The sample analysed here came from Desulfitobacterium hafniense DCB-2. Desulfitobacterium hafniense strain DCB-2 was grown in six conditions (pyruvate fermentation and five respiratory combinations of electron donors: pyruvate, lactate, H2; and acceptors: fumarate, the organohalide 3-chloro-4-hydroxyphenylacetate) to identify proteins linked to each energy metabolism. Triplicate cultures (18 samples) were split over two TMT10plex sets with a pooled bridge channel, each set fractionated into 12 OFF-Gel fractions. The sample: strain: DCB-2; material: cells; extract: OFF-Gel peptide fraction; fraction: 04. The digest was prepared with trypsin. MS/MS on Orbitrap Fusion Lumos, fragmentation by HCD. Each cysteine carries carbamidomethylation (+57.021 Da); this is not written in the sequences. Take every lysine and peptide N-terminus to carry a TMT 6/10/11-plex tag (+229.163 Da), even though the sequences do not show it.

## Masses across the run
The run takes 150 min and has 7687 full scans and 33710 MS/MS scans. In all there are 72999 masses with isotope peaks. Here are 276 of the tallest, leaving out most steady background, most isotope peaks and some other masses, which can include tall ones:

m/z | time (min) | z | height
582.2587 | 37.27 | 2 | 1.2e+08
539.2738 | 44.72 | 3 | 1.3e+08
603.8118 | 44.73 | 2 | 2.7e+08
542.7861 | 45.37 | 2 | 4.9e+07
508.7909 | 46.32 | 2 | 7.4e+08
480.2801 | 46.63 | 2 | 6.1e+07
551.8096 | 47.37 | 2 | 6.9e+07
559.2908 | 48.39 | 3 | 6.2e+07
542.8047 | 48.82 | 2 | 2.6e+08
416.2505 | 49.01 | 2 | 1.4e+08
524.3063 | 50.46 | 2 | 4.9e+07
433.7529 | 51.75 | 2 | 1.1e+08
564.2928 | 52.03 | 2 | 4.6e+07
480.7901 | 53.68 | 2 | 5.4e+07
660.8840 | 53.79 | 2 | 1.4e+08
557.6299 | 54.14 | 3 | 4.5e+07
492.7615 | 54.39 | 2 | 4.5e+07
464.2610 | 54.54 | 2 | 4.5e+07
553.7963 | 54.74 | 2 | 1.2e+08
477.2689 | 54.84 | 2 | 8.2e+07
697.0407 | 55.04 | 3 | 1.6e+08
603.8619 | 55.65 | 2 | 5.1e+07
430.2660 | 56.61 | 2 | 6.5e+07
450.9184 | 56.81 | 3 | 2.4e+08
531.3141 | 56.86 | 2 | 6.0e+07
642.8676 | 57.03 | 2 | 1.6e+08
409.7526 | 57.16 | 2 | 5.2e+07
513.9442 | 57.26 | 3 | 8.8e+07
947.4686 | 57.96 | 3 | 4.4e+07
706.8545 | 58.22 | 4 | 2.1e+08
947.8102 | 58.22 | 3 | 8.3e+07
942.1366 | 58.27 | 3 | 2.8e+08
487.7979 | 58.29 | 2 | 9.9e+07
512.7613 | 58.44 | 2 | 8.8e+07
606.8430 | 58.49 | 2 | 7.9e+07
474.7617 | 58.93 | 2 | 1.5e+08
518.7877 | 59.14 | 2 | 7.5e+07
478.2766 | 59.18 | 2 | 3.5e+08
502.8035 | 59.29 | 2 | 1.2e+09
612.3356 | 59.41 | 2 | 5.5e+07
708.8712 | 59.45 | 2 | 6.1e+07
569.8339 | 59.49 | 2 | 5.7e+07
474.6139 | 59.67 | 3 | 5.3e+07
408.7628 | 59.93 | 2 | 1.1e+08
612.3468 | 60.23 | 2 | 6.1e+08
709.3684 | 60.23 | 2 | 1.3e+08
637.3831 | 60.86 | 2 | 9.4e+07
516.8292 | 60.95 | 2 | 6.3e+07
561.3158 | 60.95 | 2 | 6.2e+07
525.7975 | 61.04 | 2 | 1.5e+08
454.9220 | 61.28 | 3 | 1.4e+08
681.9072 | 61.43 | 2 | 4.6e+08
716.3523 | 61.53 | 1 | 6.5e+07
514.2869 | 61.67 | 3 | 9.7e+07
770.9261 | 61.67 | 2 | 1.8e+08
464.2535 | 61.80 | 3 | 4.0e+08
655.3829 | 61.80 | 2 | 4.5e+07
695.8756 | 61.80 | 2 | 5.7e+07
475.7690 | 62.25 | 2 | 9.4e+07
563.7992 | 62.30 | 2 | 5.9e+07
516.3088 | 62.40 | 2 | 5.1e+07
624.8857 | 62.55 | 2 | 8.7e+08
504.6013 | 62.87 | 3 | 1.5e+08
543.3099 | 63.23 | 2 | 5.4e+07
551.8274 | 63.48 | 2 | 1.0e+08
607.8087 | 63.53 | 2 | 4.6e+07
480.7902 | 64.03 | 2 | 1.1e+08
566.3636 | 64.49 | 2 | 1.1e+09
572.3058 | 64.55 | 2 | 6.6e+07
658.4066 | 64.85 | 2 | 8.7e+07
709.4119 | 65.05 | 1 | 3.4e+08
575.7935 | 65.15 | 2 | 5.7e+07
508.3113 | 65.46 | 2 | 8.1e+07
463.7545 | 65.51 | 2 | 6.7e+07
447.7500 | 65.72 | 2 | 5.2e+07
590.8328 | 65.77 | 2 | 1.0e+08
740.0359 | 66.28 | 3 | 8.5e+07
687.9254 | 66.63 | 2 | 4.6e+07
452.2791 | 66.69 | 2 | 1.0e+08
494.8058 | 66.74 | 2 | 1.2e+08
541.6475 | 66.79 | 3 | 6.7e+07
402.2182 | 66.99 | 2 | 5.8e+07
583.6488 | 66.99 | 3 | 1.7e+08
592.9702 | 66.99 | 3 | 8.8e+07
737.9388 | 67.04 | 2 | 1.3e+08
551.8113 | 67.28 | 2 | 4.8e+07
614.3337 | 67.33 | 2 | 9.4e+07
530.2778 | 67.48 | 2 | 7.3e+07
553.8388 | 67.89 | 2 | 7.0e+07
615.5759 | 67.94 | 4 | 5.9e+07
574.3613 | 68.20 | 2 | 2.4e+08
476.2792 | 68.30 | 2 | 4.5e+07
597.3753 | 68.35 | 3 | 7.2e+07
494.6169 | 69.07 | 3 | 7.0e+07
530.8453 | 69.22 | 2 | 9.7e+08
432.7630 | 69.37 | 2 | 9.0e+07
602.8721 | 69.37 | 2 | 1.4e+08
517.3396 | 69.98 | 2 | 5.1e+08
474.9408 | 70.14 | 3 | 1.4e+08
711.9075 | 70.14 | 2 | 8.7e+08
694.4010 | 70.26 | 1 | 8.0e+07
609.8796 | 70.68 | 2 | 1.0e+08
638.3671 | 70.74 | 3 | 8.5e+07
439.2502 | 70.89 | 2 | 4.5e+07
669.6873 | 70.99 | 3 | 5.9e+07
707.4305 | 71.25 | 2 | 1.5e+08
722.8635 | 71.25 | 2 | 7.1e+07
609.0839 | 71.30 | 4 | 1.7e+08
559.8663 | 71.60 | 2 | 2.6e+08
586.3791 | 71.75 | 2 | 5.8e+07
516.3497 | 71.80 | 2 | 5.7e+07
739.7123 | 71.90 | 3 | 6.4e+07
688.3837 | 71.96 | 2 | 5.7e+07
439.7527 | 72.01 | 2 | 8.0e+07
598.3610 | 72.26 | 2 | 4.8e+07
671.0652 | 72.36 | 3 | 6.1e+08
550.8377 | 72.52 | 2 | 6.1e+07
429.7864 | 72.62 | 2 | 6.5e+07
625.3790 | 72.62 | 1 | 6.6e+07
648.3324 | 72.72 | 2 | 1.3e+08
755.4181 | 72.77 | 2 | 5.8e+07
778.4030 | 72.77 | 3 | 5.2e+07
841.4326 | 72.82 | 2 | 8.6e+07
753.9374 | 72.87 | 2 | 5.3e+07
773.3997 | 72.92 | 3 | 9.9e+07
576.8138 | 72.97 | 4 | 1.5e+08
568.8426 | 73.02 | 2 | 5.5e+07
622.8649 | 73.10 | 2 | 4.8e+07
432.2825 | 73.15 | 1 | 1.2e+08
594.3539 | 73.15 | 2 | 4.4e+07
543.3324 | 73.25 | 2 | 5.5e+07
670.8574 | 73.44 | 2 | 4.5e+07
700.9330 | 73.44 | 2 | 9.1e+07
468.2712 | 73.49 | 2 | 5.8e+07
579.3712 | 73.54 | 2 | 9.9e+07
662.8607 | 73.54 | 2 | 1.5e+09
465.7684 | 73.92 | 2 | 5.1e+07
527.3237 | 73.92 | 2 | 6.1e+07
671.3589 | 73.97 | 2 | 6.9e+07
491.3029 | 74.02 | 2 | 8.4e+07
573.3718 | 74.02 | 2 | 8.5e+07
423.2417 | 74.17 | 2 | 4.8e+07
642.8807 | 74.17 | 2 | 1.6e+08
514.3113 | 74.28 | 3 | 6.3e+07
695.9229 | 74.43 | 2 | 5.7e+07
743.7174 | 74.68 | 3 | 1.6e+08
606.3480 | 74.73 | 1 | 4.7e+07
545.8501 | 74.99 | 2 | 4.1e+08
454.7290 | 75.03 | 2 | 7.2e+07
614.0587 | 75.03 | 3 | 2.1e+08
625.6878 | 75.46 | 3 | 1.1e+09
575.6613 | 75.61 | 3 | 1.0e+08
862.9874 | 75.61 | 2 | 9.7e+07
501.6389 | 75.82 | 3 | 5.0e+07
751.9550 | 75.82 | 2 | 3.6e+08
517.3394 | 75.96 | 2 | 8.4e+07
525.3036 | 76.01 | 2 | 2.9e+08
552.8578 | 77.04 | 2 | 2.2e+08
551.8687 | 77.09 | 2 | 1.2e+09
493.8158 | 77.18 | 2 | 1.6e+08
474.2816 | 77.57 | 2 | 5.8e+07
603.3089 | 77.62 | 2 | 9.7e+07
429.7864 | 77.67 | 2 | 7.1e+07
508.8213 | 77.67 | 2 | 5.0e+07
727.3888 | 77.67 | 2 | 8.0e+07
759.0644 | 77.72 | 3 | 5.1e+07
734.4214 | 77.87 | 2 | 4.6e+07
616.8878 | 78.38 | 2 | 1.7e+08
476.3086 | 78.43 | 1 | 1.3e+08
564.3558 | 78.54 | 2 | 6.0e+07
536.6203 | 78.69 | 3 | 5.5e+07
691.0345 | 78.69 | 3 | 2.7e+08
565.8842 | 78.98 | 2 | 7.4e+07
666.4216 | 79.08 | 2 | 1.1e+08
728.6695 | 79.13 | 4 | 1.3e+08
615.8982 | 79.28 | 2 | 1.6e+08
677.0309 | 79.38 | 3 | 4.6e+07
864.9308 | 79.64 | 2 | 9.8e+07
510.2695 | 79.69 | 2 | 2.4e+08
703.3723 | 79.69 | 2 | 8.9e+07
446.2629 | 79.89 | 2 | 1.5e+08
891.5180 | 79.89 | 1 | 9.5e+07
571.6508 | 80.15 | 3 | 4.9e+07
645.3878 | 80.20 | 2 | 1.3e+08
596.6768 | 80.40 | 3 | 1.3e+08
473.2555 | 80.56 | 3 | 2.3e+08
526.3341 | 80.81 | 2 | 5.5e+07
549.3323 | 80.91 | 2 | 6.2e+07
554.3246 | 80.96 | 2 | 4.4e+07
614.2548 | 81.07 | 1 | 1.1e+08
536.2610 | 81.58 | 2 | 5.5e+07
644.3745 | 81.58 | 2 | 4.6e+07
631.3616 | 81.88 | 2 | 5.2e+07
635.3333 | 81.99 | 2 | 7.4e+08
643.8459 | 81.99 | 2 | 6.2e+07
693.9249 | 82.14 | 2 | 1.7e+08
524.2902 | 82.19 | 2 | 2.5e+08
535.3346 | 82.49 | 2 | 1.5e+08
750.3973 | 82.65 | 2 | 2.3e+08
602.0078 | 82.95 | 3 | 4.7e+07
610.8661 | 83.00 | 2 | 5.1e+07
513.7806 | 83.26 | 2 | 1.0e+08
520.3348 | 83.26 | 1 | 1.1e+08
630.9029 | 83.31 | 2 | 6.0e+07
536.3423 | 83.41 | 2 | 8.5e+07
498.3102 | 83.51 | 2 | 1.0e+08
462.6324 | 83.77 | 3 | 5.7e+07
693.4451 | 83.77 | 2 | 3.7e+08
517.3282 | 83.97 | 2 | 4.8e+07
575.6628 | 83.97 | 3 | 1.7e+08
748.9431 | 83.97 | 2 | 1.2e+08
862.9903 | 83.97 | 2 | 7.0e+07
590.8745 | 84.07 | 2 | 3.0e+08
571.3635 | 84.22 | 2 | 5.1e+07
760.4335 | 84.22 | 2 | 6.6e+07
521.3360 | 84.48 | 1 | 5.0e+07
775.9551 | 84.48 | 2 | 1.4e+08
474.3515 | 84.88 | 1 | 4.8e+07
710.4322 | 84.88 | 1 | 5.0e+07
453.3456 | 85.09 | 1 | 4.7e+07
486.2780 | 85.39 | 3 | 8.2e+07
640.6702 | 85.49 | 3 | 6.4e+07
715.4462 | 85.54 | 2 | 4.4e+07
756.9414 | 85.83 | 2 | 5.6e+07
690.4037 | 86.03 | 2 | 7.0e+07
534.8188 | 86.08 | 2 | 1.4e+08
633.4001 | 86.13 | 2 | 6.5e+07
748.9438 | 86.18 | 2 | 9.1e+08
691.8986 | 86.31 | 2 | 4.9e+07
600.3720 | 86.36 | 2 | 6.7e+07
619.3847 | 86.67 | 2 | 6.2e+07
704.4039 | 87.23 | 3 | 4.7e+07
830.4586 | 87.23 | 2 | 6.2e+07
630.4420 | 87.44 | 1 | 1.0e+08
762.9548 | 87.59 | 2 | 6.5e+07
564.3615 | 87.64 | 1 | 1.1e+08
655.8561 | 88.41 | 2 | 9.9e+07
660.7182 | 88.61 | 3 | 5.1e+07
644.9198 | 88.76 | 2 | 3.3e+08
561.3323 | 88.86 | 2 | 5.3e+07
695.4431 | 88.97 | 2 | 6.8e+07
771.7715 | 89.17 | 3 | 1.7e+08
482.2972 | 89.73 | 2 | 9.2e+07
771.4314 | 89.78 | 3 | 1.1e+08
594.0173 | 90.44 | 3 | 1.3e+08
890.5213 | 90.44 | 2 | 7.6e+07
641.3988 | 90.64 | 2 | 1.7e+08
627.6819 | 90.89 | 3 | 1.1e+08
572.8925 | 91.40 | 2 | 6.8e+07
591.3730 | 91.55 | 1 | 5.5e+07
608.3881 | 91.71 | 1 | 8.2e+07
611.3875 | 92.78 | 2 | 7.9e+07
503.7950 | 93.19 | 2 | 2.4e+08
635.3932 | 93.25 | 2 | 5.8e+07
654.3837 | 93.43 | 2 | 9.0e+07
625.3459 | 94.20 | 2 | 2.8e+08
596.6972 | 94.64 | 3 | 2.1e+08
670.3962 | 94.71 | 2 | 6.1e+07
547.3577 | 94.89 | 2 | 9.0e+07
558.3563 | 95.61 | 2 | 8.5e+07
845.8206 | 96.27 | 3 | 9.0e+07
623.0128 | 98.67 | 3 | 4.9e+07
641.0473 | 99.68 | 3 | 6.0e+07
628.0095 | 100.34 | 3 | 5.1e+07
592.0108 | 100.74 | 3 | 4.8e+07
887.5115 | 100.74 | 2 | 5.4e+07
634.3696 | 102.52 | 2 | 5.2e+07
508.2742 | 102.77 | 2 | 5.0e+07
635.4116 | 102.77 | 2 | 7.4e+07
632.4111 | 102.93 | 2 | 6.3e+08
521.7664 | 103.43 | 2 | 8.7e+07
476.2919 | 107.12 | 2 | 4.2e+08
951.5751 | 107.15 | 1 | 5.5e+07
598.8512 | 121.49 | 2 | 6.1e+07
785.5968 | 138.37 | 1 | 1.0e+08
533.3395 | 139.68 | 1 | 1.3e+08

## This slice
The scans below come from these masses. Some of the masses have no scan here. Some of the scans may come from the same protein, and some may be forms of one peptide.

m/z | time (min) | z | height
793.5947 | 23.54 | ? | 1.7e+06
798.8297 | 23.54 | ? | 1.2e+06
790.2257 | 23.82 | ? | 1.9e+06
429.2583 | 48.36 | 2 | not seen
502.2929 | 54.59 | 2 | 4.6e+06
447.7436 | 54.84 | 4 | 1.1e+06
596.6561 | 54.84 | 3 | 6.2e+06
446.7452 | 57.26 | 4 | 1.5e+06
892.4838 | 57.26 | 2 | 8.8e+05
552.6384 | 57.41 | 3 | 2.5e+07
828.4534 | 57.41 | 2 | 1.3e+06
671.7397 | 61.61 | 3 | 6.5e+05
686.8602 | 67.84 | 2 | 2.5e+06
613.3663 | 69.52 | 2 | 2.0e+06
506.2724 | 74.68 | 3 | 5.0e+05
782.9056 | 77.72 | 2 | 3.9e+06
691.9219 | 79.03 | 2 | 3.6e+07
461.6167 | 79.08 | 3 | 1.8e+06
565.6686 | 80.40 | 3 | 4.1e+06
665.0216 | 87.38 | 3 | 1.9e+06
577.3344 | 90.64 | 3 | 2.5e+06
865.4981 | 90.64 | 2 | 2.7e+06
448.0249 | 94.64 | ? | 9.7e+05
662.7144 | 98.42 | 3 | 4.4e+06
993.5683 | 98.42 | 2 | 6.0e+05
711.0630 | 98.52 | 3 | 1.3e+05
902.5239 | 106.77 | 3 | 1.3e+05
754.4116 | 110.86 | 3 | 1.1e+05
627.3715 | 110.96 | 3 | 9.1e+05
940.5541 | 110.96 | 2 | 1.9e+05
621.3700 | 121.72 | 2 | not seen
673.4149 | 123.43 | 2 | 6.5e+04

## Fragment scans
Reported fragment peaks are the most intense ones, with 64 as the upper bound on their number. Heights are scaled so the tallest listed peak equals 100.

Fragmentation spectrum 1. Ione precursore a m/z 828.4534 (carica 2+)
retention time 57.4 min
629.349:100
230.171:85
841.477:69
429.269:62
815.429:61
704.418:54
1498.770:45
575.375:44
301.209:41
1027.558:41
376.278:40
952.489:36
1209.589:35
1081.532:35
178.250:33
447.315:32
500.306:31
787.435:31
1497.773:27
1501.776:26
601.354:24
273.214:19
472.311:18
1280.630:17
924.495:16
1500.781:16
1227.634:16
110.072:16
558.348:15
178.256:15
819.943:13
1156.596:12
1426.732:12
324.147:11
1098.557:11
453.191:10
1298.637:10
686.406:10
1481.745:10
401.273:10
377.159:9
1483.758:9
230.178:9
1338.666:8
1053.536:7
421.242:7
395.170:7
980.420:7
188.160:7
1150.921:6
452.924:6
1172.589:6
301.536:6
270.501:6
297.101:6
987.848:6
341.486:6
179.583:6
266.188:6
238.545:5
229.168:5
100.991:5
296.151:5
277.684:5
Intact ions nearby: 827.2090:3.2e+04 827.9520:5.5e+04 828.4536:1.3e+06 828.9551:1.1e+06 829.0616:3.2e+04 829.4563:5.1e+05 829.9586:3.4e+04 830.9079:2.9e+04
Candidate sequences:
1. AQAEWHEQAK (very strong)
Fragment matches: 110.072 [Imm-H], 230.171 [cleaved tag], 273.214 [a1], 296.151 [internal-WH-CO], 301.209 [b1], 324.147 [internal-WH], 376.278 [y1], 377.159 [internal-HEQ-H2O], 395.170 [internal-HEQ], 401.273 [a2], 421.242 [y5++], 429.269 [b2], 447.315 [y2], 453.191 [internal-EWH], 472.311 [a3], 500.306 [b3], 558.348 [y3-NH3], 575.375 [y3], 601.354 [a4], 629.349 [b4], 686.406 [y4-H2O], 704.418 [y4], 787.435 [a5], 815.429 [b5], 819.943 [prec-NH3++], 841.477 [y5], 924.495 [a6], 952.489 [b6], 1027.558 [y6], 1053.536 [a7], 1081.532 [b7], 1156.596 [y7], 1209.589 [b8], 1227.634 [y8], 1280.630 [b9], 1338.666 [y9-NH3]

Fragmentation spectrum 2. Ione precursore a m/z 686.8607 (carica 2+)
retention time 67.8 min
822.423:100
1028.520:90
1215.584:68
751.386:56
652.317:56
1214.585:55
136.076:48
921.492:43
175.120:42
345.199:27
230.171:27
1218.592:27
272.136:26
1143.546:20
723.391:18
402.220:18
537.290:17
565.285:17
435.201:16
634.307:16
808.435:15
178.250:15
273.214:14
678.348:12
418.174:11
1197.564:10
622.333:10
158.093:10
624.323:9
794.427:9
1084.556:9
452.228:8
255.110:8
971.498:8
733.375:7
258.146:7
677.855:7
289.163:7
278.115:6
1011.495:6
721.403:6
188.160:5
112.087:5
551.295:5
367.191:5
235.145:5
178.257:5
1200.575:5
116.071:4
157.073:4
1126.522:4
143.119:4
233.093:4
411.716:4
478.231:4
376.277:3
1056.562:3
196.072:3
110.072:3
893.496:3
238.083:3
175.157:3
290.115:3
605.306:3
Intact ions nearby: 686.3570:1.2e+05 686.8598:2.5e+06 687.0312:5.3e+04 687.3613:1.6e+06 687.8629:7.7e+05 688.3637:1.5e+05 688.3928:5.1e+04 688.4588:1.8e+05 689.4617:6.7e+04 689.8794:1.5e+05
Candidate sequences:
1. DGYSVAVYNR (very strong)
Fragment matches: 112.087 [Imm-R-NH3], 136.076 [Imm-Y], 158.093 [y1-NH3], 175.120 [y1], 230.171 [cleaved tag], 258.146 [internal-SVA], 272.136 [y2-NH3], 278.115 [internal-YN], 289.163 [y2], 345.199 [b1], 402.220 [b2], 435.201 [y3-NH3], 452.228 [y3], 537.290 [a3], 551.295 [y4], 565.285 [b3], 605.306 [y5-NH3], 622.333 [y5], 624.323 [a4], 634.307 [b4-H2O], 652.317 [b4], 677.855 [prec-H2O++], 678.348 [prec-NH3++], 721.403 [y6], 723.391 [a5], 733.375 [b5-H2O], 751.386 [b5], 794.427 [a6], 808.435 [y7], 822.423 [b6], 893.496 [a7], 921.492 [b7], 971.498 [y8], 1011.495 [y9-NH3], 1028.520 [y9], 1056.562 [a8], 1084.556 [b8]

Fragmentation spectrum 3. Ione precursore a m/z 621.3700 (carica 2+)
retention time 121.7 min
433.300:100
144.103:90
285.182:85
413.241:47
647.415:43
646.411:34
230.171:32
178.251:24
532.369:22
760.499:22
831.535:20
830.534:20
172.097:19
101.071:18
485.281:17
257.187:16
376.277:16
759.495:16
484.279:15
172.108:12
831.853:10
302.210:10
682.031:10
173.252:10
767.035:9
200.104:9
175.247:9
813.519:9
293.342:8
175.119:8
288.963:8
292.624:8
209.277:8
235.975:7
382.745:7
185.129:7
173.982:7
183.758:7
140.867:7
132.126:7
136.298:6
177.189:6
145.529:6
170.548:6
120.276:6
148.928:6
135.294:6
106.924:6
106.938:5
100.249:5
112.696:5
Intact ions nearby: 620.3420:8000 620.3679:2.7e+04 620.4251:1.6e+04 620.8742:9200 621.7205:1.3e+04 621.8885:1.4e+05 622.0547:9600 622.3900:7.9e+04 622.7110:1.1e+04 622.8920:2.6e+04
Candidate sequences: no peptide assigned

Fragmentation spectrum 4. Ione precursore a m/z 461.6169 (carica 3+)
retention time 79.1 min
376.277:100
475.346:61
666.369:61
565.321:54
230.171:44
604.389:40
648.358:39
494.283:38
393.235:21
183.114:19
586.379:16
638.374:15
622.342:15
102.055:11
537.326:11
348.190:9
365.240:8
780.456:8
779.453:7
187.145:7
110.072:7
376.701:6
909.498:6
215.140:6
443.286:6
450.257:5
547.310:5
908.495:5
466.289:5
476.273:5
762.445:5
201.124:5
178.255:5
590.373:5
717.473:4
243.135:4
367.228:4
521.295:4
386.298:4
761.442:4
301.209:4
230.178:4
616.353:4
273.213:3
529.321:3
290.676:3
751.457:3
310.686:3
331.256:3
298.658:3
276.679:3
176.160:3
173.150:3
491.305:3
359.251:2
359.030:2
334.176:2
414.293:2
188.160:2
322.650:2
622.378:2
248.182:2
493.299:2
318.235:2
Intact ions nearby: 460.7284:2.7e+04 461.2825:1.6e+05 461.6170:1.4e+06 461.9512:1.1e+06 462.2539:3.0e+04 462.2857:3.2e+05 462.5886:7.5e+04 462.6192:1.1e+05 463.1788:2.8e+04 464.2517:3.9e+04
Candidate sequences:
1. YTATIEVK (very strong)
Fragment matches: 102.055 [Imm-E], 187.145 [internal-TI-CO], 215.140 [internal-TI], 230.171 [cleaved tag], 243.135 [internal-IE], 359.251 [y1-NH3], 365.240 [a1], 376.277 [y1], 393.235 [b1], 466.289 [a2], 475.346 [y2], 476.273 [b2-H2O], 494.283 [b2], 537.326 [a3], 547.310 [b3-H2O], 565.321 [b3], 586.379 [y3-H2O], 604.389 [y3], 638.374 [a4], 648.358 [b4-H2O], 666.369 [b4], 717.473 [y4], 751.457 [a5], 761.442 [b5-H2O], 779.453 [b5], 908.495 [b6], 909.498 [b6 M+1]

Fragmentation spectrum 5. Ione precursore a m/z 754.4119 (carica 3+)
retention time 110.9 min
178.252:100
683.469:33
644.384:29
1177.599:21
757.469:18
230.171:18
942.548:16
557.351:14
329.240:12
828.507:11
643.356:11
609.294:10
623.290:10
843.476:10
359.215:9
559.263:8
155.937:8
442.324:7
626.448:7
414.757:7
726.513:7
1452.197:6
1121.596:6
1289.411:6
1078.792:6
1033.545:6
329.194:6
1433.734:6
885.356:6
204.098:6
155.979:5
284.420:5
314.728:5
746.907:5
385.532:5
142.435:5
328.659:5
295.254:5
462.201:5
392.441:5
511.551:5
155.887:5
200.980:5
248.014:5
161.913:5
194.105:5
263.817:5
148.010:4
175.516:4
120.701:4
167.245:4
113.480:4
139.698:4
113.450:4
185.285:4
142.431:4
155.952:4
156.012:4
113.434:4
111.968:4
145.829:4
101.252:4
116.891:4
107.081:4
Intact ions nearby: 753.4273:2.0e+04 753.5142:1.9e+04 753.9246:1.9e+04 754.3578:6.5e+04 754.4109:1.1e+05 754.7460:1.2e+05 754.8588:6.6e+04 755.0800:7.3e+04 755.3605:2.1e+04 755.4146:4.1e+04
Candidate sequences:
1. VLDSIAGGAAGSW(kyn)SLSNLGPR (strong)
Fragment matches: 230.171 [cleaved tag], 329.194 [y3], 329.240 [b1], 442.324 [b2], 557.351 [b3], 643.356 [y6], 644.384 [b4], 757.469 [b5], 828.507 [b6], 843.476 [y8], 942.548 [b8], 1033.545 [y9], 1177.599 [y11]

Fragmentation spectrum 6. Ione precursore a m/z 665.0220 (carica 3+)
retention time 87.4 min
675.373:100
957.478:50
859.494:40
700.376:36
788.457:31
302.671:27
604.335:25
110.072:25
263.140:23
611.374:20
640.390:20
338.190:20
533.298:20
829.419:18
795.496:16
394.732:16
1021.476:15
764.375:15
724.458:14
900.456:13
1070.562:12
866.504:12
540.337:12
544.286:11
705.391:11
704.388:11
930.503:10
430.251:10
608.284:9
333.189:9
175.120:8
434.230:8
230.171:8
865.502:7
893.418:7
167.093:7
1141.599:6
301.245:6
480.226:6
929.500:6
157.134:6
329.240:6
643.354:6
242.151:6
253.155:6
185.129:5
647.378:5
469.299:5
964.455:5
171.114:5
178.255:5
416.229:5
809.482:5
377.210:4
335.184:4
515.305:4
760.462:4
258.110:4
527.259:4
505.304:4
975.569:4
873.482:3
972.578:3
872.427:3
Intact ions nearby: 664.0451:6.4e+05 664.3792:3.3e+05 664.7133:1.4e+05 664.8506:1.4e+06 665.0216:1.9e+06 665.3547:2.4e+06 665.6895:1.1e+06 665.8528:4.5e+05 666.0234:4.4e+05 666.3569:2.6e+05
Candidate sequences:
1. GM(ox)VAALALGAEGVQM(ox)GTR (very strong)
Fragment matches: 175.120 [y1], 230.171 [cleaved tag], 242.151 [internal-VAA], 258.110 [internal-GAE], 333.189 [y3], 416.229 [y4-CH4SO], 434.230 [b2], 469.299 [b3-CH4SO], 480.226 [y4], 505.304 [a3], 533.298 [b3], 540.337 [b4-CH4SO], 544.286 [y5-CH4SO], 604.335 [b4], 608.284 [y5], 611.374 [b5-CH4SO], 643.354 [y6-CH4SO], 647.378 [a5], 675.373 [b5], 700.376 [y7-CH4SO], 724.458 [b6-CH4SO], 760.462 [a6], 764.375 [y7], 788.457 [b6], 795.496 [b7-CH4SO], 829.419 [y8-CH4SO], 859.494 [b7], 893.418 [y8], 900.456 [y9-CH4SO], 957.478 [y10-CH4SO], 964.455 [y9], 972.578 [b8], 1021.476 [y10], 1070.562 [y11-CH4SO], 1141.599 [y12-CH4SO]

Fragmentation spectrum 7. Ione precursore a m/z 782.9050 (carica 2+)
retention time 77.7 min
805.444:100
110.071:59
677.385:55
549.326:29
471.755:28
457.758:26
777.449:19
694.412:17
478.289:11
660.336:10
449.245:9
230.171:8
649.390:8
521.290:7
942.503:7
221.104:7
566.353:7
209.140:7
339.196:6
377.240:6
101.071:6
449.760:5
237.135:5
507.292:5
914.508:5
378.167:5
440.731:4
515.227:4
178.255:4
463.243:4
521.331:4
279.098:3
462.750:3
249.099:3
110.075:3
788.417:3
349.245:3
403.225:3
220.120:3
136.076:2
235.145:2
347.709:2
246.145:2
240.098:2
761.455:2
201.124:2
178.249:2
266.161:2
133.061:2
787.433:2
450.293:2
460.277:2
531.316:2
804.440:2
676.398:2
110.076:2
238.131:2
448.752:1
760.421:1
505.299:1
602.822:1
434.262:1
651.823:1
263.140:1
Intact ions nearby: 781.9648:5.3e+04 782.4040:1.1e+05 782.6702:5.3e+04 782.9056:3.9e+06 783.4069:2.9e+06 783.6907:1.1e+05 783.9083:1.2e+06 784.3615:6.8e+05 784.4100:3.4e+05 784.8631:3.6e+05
Candidate sequences:
1. FTAQQHVYDIN (very strong)
Fragment matches: 101.071 [Imm-Q], 110.071 [Imm-H], 133.061 [y1], 136.076 [Imm-Y], 209.140 [internal-HV-CO], 230.171 [cleaved tag], 235.145 [internal-VY-CO], 237.135 [internal-HV], 246.145 [y2], 263.140 [internal-VY], 279.098 [internal-YD], 349.245 [a1], 377.240 [b1], 378.167 [internal-VYD], 450.293 [a2], 460.277 [b2-H2O], 462.750 [b6-H2O++], 463.243 [b6-NH3++], 471.755 [b6++], 478.289 [b2], 515.227 [internal-HVYD], 521.290 [b7++], 521.331 [a3], 531.316 [b3-H2O], 549.326 [b3], 602.822 [b8++], 649.390 [a4], 651.823 [b9-NH3++], 660.336 [b9++], 677.385 [b4], 777.449 [a5], 787.433 [b5-H2O], 788.417 [b5-NH3], 805.444 [b5], 914.508 [a6], 942.503 [b6]

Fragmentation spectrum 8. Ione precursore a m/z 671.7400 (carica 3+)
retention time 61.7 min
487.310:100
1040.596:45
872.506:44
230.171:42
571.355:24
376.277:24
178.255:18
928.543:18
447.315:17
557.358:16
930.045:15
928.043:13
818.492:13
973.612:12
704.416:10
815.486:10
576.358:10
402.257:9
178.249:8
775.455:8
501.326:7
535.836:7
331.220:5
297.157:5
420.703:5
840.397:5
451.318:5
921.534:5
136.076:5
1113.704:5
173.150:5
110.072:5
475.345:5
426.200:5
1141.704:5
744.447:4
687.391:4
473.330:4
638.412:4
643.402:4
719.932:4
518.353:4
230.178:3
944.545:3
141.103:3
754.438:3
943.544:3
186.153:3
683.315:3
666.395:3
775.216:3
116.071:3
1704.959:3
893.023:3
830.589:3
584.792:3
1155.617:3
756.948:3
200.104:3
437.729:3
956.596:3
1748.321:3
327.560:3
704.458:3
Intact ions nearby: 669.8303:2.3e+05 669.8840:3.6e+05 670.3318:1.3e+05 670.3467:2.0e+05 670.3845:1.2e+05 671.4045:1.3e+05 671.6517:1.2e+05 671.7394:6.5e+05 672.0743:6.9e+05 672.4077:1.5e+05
Candidate sequences:
1. TAVKDPAPAQEAK (very strong)
Fragment matches: 200.104 [internal-AQ], 230.171 [cleaved tag], 297.157 [internal-PAQ], 331.220 [b1], 376.277 [y1], 402.257 [b2], 426.200 [internal-PAQE], 447.315 [y2], 473.330 [a3], 487.310 [b5++], 501.326 [b3], 535.836 [b6++], 571.355 [b7++], 576.358 [y3], 643.402 [internal-AVKD], 687.391 [y4-NH3], 704.416 [y4], 756.948 [y10++], 775.455 [y5], 872.506 [y6], 943.544 [y7], 944.545 [y7 M+1], 973.612 [b5], 1040.596 [y8], 1113.704 [a7], 1141.704 [b7], 1155.617 [y9]

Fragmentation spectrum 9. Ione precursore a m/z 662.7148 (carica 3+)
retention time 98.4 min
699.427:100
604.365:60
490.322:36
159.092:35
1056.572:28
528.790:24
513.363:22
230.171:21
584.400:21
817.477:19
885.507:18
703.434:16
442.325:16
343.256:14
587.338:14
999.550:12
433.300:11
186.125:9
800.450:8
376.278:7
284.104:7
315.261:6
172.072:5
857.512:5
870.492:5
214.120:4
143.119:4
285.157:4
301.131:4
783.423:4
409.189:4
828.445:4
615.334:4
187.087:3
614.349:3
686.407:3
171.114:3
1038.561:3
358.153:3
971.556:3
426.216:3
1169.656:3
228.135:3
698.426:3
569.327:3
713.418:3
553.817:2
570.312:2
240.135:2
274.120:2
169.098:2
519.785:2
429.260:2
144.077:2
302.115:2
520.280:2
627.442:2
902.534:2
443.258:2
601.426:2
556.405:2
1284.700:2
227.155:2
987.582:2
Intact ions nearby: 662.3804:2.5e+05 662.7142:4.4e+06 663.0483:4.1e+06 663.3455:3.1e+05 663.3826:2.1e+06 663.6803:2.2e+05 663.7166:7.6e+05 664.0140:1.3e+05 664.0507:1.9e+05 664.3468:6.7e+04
Candidate sequences:
1. IVAADWNGLNVNGGK (very strong)
Fragment matches: 143.119 [internal-VA-CO], 144.077 [internal-NG-CO], 159.092 [Imm-W], 171.114 [internal-VA], 172.072 [internal-NG], 186.125 [internal-NV-CO], 214.120 [internal-NV], 228.135 [internal-LN], 230.171 [cleaved tag], 274.120 [internal-DW-CO], 285.157 [internal-NGL], 301.131 [internal-WN], 302.115 [internal-DW], 315.261 [a1], 343.256 [b1], 358.153 [internal-WNG], 376.278 [y1], 433.300 [y2], 442.325 [b2], 490.322 [y3], 513.363 [b3], 556.405 [a4], 584.400 [b4], 587.338 [y4-NH3], 604.365 [y4], 686.407 [y5-NH3], 699.427 [b5], 703.434 [y5], 800.450 [y6-NH3], 817.477 [y6], 857.512 [a6], 885.507 [b6], 971.556 [a7], 987.582 [y8], 999.550 [b7], 1038.561 [b8-H2O], 1056.572 [b8], 1169.656 [b9]

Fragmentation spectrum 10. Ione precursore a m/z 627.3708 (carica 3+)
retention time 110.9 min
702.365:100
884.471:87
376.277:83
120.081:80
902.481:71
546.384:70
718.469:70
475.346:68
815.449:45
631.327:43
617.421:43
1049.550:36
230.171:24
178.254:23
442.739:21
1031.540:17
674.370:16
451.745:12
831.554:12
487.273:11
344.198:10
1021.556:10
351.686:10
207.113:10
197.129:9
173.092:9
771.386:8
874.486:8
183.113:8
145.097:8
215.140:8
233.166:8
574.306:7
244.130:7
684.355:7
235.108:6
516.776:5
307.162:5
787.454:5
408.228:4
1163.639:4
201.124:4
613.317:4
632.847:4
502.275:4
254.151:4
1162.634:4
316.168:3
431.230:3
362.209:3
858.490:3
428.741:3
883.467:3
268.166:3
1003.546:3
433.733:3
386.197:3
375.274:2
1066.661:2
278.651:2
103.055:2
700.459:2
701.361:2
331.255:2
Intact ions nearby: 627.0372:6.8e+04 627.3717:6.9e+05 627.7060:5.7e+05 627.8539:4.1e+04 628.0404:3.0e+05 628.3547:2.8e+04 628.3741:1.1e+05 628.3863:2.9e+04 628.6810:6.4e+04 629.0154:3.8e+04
Candidate sequences:
1. AGESGALSFITAAVK (very strong)
Fragment matches: 120.081 [Imm-F], 145.097 [internal-TA-CO], 173.092 [internal-TA], 183.113 [internal-LS-H2O], 197.129 [internal-IT-H2O], 201.124 [internal-LS], 207.113 [internal-SF-CO], 215.140 [internal-IT], 230.171 [cleaved tag], 235.108 [internal-SF], 244.130 [internal-TAA], 344.198 [internal-FIT-H2O], 362.209 [internal-FIT], 376.277 [y1], 475.346 [y2], 487.273 [b3], 546.384 [y3], 574.306 [b4], 613.317 [b5-H2O], 617.421 [y4], 631.327 [b5], 674.370 [a6], 684.355 [b6-H2O], 700.459 [y5-H2O], 702.365 [b6], 718.469 [y5], 787.454 [a7], 815.449 [b7], 831.554 [y6], 874.486 [a8], 884.471 [b8-H2O], 902.481 [b8], 1021.556 [a9], 1031.540 [b9-H2O], 1049.550 [b9], 1162.634 [b10], 1163.639 [b10 M+1]

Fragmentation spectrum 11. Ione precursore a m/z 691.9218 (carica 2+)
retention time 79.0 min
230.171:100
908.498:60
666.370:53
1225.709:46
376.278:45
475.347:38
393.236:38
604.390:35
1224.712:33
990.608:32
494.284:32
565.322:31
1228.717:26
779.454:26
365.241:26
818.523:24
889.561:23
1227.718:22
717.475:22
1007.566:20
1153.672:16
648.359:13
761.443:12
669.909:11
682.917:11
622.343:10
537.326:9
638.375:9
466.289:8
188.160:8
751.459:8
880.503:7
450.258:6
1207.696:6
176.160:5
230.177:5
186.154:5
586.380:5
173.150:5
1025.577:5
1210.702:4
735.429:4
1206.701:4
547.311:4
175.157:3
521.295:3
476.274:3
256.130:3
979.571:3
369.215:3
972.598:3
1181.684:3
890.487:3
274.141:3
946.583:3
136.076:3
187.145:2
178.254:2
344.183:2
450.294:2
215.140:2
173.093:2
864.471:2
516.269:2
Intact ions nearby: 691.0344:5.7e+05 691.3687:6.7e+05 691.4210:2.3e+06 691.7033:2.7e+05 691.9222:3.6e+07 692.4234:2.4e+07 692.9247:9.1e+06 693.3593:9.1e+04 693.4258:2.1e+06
Same neutral mass as scan 4, at another charge and at about the same time. The peaks in common include that scan's b3, b4, b5, b6, y1, y2, y3 and y4.
Candidate sequences:
1. YTATIEVK (very strong)
Fragment matches: 136.076 [Imm-Y], 173.093 [internal-TA], 187.145 [internal-TI-CO], 215.140 [internal-TI], 230.171 [cleaved tag], 256.130 [internal-TAT-H2O], 274.141 [internal-TAT], 344.183 [internal-TIE], 365.241 [a1], 376.278 [y1], 393.236 [b1], 466.289 [a2], 475.347 [y2], 476.274 [b2-H2O], 494.284 [b2], 537.326 [a3], 547.311 [b3-H2O], 565.322 [b3], 586.380 [y3-H2O], 604.390 [y3], 638.375 [a4], 648.359 [b4-H2O], 666.370 [b4], 682.917 [prec-H2O++], 717.475 [y4], 751.459 [a5], 761.443 [b5-H2O], 779.454 [b5], 818.523 [y5], 880.503 [a6], 889.561 [y6], 890.487 [b6-H2O], 908.498 [b6], 972.598 [y7-H2O], 979.571 [a7], 990.608 [y7], 1007.566 [b7]

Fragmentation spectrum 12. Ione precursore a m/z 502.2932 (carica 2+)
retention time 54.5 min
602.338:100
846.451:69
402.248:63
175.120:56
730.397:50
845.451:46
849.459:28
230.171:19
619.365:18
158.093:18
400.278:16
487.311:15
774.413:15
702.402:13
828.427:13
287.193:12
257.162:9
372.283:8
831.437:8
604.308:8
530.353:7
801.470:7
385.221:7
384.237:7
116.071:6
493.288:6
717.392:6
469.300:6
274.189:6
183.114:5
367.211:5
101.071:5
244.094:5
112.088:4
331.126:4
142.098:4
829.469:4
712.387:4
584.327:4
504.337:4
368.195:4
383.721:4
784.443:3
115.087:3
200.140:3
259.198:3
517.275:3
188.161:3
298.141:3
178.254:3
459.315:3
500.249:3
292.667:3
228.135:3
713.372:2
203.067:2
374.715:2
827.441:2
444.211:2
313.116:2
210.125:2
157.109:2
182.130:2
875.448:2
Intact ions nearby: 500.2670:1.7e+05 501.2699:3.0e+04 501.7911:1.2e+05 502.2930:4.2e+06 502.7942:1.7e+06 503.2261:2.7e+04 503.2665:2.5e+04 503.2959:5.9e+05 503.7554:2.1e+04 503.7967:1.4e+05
Candidate sequences:
1. GLSDQVR (very strong)
Fragment matches: 101.071 [Imm-Q], 112.088 [Imm-R-NH3], 157.109 [y1-H2O], 158.093 [y1-NH3], 175.120 [y1], 200.140 [internal-QV-CO], 203.067 [internal-SD], 228.135 [internal-QV], 230.171 [cleaved tag], 244.094 [internal-DQ], 257.162 [y2-NH3], 259.198 [a1], 274.189 [y2], 287.193 [b1], 313.116 [internal-SDQ-H2O], 331.126 [internal-SDQ], 372.283 [a2], 384.237 [y3-H2O], 385.221 [y3-NH3], 400.278 [b2], 402.248 [y3], 444.211 [internal-LSDQ], 459.315 [a3], 469.300 [b3-H2O], 487.311 [b3], 493.288 [prec-H2O++], 500.249 [y4-NH3], 517.275 [y4], 584.327 [b4-H2O], 602.338 [b4], 604.308 [y5], 702.402 [a5], 712.387 [b5-H2O], 713.372 [b5-NH3], 717.392 [y6], 730.397 [b5], 801.470 [a6], 829.469 [b6]

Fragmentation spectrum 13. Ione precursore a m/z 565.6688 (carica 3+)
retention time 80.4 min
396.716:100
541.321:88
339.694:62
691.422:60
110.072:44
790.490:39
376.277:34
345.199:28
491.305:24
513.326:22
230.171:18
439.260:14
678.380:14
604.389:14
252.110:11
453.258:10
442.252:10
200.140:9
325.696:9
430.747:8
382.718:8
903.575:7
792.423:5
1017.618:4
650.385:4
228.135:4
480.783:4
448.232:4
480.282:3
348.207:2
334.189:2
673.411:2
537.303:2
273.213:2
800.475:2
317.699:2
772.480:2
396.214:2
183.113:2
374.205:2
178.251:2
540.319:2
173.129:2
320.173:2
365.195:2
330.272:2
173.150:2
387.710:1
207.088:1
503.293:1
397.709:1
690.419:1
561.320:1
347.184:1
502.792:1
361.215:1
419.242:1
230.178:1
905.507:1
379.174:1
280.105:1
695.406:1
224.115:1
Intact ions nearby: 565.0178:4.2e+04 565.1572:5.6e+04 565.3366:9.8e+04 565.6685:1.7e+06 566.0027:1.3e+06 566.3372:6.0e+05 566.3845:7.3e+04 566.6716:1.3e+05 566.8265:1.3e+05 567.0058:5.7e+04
Candidate sequences:
1. DPVHNIVSIDK (very strong)
Fragment matches: 110.072 [Imm-H], 200.140 [internal-NI-CO], 224.115 [internal-HN-CO], 228.135 [internal-NI], 230.171 [cleaved tag], 252.110 [internal-HN], 334.189 [internal-PVH], 339.694 [b4++], 345.199 [b1], 365.195 [internal-HNI], 376.277 [y1], 387.710 [b5-H2O++], 396.716 [b5++], 442.252 [b2], 448.232 [internal-PVHN], 453.258 [b6++], 491.305 [y2], 502.792 [b7++], 503.293 [b7++ M+1], 513.326 [a3], 537.303 [b8-H2O++], 541.321 [b3], 561.320 [internal-PVHNI], 604.389 [y3], 650.385 [a4], 673.411 [y4-H2O], 678.380 [b4], 691.422 [y4], 772.480 [y5-H2O], 790.490 [y5], 792.423 [b5], 903.575 [y6], 905.507 [b6], 1017.618 [y7]

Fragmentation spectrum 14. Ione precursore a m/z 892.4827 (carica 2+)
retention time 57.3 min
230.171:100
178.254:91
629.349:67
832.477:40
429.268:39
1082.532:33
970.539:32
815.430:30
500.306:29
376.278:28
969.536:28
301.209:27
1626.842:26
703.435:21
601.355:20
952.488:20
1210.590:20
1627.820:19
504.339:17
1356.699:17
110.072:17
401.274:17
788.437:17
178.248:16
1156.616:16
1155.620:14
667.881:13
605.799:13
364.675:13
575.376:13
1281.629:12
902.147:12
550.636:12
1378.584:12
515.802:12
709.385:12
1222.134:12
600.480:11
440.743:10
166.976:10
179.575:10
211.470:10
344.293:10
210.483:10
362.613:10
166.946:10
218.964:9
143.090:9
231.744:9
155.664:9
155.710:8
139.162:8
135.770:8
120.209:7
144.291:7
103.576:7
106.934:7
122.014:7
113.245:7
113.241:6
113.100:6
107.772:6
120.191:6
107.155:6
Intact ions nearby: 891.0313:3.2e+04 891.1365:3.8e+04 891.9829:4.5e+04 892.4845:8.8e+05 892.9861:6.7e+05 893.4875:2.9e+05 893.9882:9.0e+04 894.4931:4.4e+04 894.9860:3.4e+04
Candidate sequences:
1. AQAEWHEQAQK (very strong)
Fragment matches: 110.072 [Imm-H], 230.171 [cleaved tag], 301.209 [b1], 376.278 [y1], 401.274 [a2], 429.268 [b2], 500.306 [b3], 504.339 [y2], 575.376 [y3], 601.355 [a4], 629.349 [b4], 703.435 [y4], 815.430 [b5], 832.477 [y5], 952.488 [b6], 969.536 [y6], 970.539 [y6 M+1], 1155.620 [y7], 1156.616 [y7 M+1]

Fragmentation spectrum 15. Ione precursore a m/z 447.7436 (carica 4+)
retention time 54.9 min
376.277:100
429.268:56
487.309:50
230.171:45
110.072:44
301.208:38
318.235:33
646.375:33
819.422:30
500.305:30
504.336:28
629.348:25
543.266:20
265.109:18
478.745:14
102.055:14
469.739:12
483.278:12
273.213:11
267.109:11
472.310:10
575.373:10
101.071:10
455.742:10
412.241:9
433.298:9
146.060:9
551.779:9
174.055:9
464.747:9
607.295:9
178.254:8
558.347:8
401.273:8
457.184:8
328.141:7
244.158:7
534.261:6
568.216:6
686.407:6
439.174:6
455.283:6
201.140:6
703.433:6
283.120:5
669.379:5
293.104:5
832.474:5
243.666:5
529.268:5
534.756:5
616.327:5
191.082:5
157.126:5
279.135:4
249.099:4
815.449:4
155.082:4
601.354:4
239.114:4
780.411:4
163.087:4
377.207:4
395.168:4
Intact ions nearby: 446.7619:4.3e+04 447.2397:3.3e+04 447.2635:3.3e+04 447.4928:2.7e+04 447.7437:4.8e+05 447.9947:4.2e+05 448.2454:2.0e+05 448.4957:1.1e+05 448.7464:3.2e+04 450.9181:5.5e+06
Compared with scan 14, the neutral mass is about 3.99 Da heavier. Shared peaks include that scan's b2, b3, b4, y1, y2, y3, y4 and y5. Moved by the same mass: scan 14's b5 to 819.422.
Candidate sequences:
1. AQAEW(kyn)HEQAQK (strong)
Fragment matches: 101.071 [Imm-Q], 102.055 [Imm-E], 110.072 [Imm-H], 230.171 [cleaved tag], 239.114 [internal-HE-CO], 244.158 [y2-NH3++], 249.099 [internal-HE-H2O], 267.109 [internal-HE], 273.213 [a1], 301.208 [b1], 328.141 [internal-W(kyn)H], 376.277 [y1], 395.168 [internal-HEQ], 401.273 [a2], 412.241 [b2-NH3], 429.268 [b2], 439.174 [internal-EW(kyn)H-H2O], 457.184 [internal-EW(kyn)H], 469.739 [b6-H2O++], 472.310 [a3], 478.745 [b6++], 483.278 [b3-NH3], 487.309 [y2-NH3], 500.305 [b3], 504.336 [y2], 534.261 [b7-H2O++], 534.756 [b7-NH3++], 543.266 [b7++], 558.347 [y3-NH3], 575.373 [y3], 601.354 [a4], 607.295 [b8++], 629.348 [b4], 686.407 [y4-NH3], 703.433 [y4], 815.449 [y5-NH3], 819.422 [b5], 832.474 [y5]

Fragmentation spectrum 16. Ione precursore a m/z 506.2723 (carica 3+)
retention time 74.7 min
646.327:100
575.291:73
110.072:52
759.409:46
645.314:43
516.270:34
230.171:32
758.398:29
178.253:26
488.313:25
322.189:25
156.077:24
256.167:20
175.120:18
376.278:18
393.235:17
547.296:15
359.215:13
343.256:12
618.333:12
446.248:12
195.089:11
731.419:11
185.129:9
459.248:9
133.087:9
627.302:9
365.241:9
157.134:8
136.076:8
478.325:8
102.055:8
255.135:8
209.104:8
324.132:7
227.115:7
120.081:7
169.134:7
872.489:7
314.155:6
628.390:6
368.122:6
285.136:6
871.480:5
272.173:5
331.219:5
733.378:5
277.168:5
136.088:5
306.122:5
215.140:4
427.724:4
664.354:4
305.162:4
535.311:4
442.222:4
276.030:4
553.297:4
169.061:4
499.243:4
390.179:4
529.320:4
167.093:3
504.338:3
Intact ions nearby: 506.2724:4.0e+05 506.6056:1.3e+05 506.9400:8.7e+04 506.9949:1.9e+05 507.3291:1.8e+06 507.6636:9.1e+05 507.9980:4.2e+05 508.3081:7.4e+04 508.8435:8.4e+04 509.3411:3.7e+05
Candidate sequences:
1. ESEALLEGHFR (very strong)
Fragment matches: 102.055 [Imm-E], 110.072 [Imm-H], 120.081 [Imm-F], 157.134 [internal-AL-CO], 167.093 [internal-GH-CO], 175.120 [y1], 185.129 [internal-AL], 195.089 [internal-GH], 230.171 [cleaved tag], 285.136 [internal-HF], 305.162 [y2-NH3], 306.122 [internal-EGH-H2O], 314.155 [y5-H2O++], 322.189 [y2], 324.132 [internal-EGH], 331.219 [a1], 359.215 [b1], 442.222 [y3-NH3], 446.248 [b2], 459.248 [y3], 499.243 [y4-NH3], 516.270 [y4], 547.296 [a3], 575.291 [b3], 618.333 [a4], 627.302 [y5-H2O], 645.314 [y5], 646.327 [b4], 731.419 [a5], 758.398 [y6], 759.409 [b5], 871.480 [y7], 872.489 [b6]

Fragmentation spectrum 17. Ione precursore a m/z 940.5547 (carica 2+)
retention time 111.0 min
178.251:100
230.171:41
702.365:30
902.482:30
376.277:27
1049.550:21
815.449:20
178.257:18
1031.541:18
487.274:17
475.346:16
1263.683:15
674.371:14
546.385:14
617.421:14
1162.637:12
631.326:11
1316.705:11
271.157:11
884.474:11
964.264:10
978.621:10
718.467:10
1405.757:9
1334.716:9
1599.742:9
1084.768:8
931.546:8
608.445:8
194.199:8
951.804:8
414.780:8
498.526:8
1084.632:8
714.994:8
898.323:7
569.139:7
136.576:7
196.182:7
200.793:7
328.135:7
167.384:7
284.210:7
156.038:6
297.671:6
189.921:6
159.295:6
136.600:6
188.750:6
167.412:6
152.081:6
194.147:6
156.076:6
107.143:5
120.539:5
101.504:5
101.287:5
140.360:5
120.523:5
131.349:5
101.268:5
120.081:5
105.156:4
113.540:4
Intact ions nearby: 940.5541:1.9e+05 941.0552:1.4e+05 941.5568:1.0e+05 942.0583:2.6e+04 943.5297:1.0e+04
Same neutral mass as scan 10, in a different charge state and at about the same time. Recurring here: scan 10's b8, b9, b10, y1, y2, y3, y4 and y5.
Candidate sequences:
1. AGESGALSFITAAVK (very strong)
Fragment matches: 120.081 [Imm-F], 230.171 [cleaved tag], 376.277 [y1], 475.346 [y2], 487.274 [b3], 546.385 [y3], 617.421 [y4], 631.326 [b5], 674.371 [a6], 702.365 [b6], 718.467 [y5], 815.449 [b7], 884.474 [b8-H2O], 902.482 [b8], 931.546 [prec-H2O++], 978.621 [y7], 1031.541 [b9-H2O], 1049.550 [b9], 1162.637 [b10], 1263.683 [b11], 1316.705 [b12-H2O], 1334.716 [b12], 1405.757 [b13]

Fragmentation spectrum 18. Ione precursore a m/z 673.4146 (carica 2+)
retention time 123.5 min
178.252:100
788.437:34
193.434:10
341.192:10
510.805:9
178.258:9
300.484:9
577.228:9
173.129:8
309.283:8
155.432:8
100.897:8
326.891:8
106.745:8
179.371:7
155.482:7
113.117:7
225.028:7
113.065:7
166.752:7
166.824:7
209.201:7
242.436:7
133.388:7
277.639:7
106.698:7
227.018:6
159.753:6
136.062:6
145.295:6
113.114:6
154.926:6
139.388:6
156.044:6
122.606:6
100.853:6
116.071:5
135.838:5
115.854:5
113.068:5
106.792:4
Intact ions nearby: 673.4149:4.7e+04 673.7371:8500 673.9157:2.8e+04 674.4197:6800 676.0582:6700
Candidate sequences: unknown

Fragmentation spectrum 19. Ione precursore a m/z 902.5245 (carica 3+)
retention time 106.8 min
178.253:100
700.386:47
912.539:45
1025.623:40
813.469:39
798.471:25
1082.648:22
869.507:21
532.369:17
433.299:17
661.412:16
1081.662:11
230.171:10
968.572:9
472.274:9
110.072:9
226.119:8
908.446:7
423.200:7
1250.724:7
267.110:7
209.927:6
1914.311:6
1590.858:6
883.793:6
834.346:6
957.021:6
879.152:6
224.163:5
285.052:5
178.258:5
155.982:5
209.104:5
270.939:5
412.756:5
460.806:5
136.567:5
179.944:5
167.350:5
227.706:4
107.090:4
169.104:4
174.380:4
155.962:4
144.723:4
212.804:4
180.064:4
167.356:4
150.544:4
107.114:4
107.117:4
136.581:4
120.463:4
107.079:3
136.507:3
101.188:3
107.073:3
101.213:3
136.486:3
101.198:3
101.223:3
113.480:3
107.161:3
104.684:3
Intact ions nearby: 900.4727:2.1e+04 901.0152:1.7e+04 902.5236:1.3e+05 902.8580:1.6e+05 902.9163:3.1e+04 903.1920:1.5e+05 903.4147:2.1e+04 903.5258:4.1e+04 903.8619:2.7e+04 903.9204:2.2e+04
Candidate sequences:
1. GQGIDLVIGPAM(ox)GGILVAHEVGK (very strong)
Fragment matches: 110.072 [Imm-H], 209.104 [internal-AH], 226.119 [internal-GPA], 230.171 [cleaved tag], 267.110 [internal-HE], 423.200 [internal-HEVG], 433.299 [y2], 472.274 [b3], 532.369 [y3], 661.412 [y4], 700.386 [b5], 798.471 [y5], 813.469 [b6], 869.507 [y6], 912.539 [b7], 968.572 [y7], 1025.623 [b8], 1081.662 [y8], 1082.648 [b9]

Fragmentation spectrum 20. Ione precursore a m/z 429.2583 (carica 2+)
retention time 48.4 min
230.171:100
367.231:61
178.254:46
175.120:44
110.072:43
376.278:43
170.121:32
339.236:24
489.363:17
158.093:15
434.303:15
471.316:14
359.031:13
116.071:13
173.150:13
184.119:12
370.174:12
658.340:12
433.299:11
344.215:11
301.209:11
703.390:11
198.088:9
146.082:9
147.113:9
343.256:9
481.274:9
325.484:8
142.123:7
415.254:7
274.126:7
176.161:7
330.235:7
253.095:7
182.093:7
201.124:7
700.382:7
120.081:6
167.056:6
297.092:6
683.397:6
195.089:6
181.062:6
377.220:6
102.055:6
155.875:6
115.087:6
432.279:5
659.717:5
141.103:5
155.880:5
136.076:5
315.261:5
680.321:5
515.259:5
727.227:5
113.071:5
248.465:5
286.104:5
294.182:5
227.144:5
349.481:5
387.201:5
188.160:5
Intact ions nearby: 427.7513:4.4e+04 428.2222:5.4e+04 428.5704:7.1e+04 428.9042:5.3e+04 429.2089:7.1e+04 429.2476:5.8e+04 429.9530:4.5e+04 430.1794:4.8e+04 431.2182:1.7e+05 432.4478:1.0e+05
Candidate sequences: no confident match

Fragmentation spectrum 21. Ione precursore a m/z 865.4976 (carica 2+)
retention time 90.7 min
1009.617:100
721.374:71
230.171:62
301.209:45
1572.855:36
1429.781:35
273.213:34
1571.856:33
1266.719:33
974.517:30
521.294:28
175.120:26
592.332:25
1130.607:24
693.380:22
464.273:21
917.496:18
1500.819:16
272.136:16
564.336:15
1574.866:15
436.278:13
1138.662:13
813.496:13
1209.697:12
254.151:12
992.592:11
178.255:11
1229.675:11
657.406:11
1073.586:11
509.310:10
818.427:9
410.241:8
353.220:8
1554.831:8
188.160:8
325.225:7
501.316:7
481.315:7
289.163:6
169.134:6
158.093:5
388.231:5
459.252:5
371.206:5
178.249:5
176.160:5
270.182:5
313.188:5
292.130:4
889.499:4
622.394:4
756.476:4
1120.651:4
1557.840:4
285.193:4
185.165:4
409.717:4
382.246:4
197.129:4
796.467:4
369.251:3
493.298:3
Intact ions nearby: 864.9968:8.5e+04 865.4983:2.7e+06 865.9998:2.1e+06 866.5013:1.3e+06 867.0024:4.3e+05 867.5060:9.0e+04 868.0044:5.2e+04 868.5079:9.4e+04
Candidate sequences:
1. AYGAEPVGVGVLVNR (very strong)
Fragment matches: 158.093 [y1-NH3], 169.134 [internal-PV-CO], 175.120 [y1], 197.129 [internal-PV], 230.171 [cleaved tag], 254.151 [internal-PVG], 270.182 [internal-GVL], 272.136 [y2-NH3], 273.213 [a1], 289.163 [y2], 292.130 [internal-YGA], 301.209 [b1], 313.188 [internal-VGVG], 353.220 [internal-PVGV], 369.251 [internal-VGVL], 371.206 [y3-NH3], 388.231 [y3], 410.241 [internal-PVGVG], 436.278 [a2], 464.273 [b2], 493.298 [a3], 501.316 [y4], 509.310 [internal-PVGVGV], 521.294 [b3], 564.336 [a4], 592.332 [b4], 657.406 [y6], 693.380 [a5], 721.374 [b5], 756.476 [y7], 796.467 [y8-NH3], 813.496 [y8], 818.427 [b6], 889.499 [a7], 917.496 [b7], 974.517 [b8], 992.592 [y10-NH3], 1009.617 [y10], 1073.586 [b9], 1120.651 [y11-H2O], 1130.607 [b10], 1138.662 [y11], 1209.697 [y12], 1229.675 [b11], 1266.719 [y13], 1429.781 [y14]

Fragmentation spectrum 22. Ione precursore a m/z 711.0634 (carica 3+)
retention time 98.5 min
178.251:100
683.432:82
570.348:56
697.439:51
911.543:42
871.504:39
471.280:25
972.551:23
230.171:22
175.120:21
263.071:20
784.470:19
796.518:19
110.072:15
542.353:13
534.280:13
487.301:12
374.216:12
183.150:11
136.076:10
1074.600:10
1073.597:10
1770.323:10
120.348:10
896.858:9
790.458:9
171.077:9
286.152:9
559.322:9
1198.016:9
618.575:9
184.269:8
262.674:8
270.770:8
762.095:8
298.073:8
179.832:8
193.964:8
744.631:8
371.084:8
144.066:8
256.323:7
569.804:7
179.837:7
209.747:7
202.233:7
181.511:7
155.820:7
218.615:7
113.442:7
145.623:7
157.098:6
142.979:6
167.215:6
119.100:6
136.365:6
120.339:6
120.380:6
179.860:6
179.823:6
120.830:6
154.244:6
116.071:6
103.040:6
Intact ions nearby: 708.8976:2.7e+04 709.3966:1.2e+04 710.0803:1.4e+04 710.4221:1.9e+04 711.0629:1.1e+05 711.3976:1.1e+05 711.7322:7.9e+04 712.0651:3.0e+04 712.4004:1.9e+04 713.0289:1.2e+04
Candidate sequences:
1. PGSVLIDM(ox)TTSSPLLAQR (very strong)
Fragment matches: 175.120 [y1], 230.171 [cleaved tag], 263.071 [internal-DM(ox)], 286.152 [y2-NH3], 374.216 [y3], 471.280 [b3], 487.301 [y4], 542.353 [a4], 570.348 [b4], 683.432 [b5], 697.439 [y6], 784.470 [y7], 796.518 [b6], 871.504 [y8], 911.543 [b7], 972.551 [y9], 1073.597 [y10], 1074.600 [y10 M+1]

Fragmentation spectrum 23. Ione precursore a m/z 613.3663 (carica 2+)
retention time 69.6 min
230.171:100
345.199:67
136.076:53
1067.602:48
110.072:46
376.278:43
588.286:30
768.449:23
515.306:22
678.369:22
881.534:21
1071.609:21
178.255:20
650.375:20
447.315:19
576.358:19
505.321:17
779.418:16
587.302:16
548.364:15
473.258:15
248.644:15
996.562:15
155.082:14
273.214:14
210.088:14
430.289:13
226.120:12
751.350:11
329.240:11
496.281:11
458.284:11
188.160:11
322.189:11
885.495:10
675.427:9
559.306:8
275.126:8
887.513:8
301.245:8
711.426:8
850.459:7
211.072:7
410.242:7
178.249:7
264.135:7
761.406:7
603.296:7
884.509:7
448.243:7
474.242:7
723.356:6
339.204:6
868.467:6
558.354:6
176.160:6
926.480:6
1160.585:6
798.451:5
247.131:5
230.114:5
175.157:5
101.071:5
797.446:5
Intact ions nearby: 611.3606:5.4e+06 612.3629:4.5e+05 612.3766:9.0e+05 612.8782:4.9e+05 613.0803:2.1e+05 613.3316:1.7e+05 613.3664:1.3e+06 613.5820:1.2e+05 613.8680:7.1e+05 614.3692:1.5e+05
Candidate sequences:
1. DLGYTAK (very strong)
Fragment matches: 136.076 [Imm-Y], 230.171 [cleaved tag], 345.199 [b1], 376.278 [y1], 430.289 [a2], 447.315 [y2], 458.284 [b2], 515.306 [b3], 548.364 [y3], 650.375 [a4], 678.369 [b4], 711.426 [y4], 761.406 [b5-H2O], 768.449 [y5], 779.418 [b5], 850.459 [b6], 881.534 [y6]

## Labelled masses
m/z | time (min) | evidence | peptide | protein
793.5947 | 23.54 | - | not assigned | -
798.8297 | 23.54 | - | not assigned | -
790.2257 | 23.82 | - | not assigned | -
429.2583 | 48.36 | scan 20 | not assigned | -
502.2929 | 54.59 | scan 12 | GLSDQVR | 4Fe-4S ferredoxin iron-sulfur binding domain protein (B8FRA8)
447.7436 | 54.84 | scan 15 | AQAEW(kyn)HEQAQK | Major membrane immunogen, membrane-anchored lipoprotein (B8FP30)
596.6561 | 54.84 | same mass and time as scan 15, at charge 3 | AQAEW(kyn)HEQAQK | Major membrane immunogen, membrane-anchored lipoprotein (B8FP30)
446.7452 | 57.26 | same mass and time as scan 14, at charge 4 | AQAEWHEQAQK | Major membrane immunogen, membrane-anchored lipoprotein (B8FP30)
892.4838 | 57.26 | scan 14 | AQAEWHEQAQK | Major membrane immunogen, membrane-anchored lipoprotein (B8FP30)
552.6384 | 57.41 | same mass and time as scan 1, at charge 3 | AQAEWHEQAK | Major membrane immunogen, membrane-anchored lipoprotein (B8FP30)
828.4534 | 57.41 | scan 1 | AQAEWHEQAK | Major membrane immunogen, membrane-anchored lipoprotein (B8FP30)
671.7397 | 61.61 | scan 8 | TAVKDPAPAQEAK | Major membrane immunogen, membrane-anchored lipoprotein (B8FP30)
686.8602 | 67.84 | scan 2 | DGYSVAVYNR | 6-phosphogluconate dehydrogenase NAD-binding (B8G256)
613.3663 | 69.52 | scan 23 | DLGYTAK | Extracellular solute-binding protein family 3 (B8FYZ5)
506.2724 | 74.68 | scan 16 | ESEALLEGHFR | pyrE
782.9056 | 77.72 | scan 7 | FTAQQHVYDIN | mtgA
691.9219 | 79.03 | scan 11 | YTATIEVK | Major membrane immunogen, membrane-anchored lipoprotein (B8FP30)
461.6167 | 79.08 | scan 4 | YTATIEVK | Major membrane immunogen, membrane-anchored lipoprotein (B8FP30)
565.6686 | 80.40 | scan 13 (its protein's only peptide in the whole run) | DPVHNIVSIDK | Metal dependent phosphohydrolase (B8FVP2) (rests on one peptide)
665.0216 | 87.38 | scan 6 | GM(ox)VAALALGAEGVQM(ox)GTR | Probable nitronate monooxygenase (B8FRS5)
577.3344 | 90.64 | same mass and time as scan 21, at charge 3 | AYGAEPVGVGVLVNR | pyrE
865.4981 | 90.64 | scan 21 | AYGAEPVGVGVLVNR | pyrE
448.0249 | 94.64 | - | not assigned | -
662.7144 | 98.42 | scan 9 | IVAADWNGLNVNGGK | Major membrane immunogen, membrane-anchored lipoprotein (B8FP30)
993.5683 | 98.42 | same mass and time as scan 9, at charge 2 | IVAADWNGLNVNGGK | Major membrane immunogen, membrane-anchored lipoprotein (B8FP30)
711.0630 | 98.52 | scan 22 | PGSVLIDM(ox)TTSSPLLAQR | 6-phosphogluconate dehydrogenase NAD-binding (B8G256)
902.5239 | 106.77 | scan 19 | GQGIDLVIGPAM(ox)GGILVAHEVGK | pyrE
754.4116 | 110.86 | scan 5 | VLDSIAGGAAGSW(kyn)SLSNLGPR | 6-phosphogluconate dehydrogenase NAD-binding (B8G256)
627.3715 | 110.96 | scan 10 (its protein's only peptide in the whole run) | AGESGALSFITAAVK | Citrate transporter (B8G252) (rests on one peptide)
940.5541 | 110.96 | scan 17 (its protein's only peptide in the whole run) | AGESGALSFITAAVK | Citrate transporter (B8G252) (rests on one peptide)
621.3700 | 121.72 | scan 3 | not assigned | -
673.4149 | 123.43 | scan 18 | not assigned | -

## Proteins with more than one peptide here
- Scans 1, 4, 8, 9, 11, 14 and 15: 5 peptides of Major membrane immunogen, membrane-anchored lipoprotein (Dhaf_1503, B8FP30). These scans cover residues 31-43, 61-68, 105-115, 199-213 and 232-241 of its 415 residues.
- Scans 2, 5 and 22: 3 peptides of 6-phosphogluconate dehydrogenase NAD-binding (Dhaf_1318, B8G256). These scans cover residues 27-36, 91-108 and 206-226 of its 291 residues.
- Scans 16, 19 and 21: 3 peptides of Orotate phosphoribosyltransferase (pyrE, B8FT06). These scans cover residues 19-29, 65-87 and 139-153 of its 201 residues.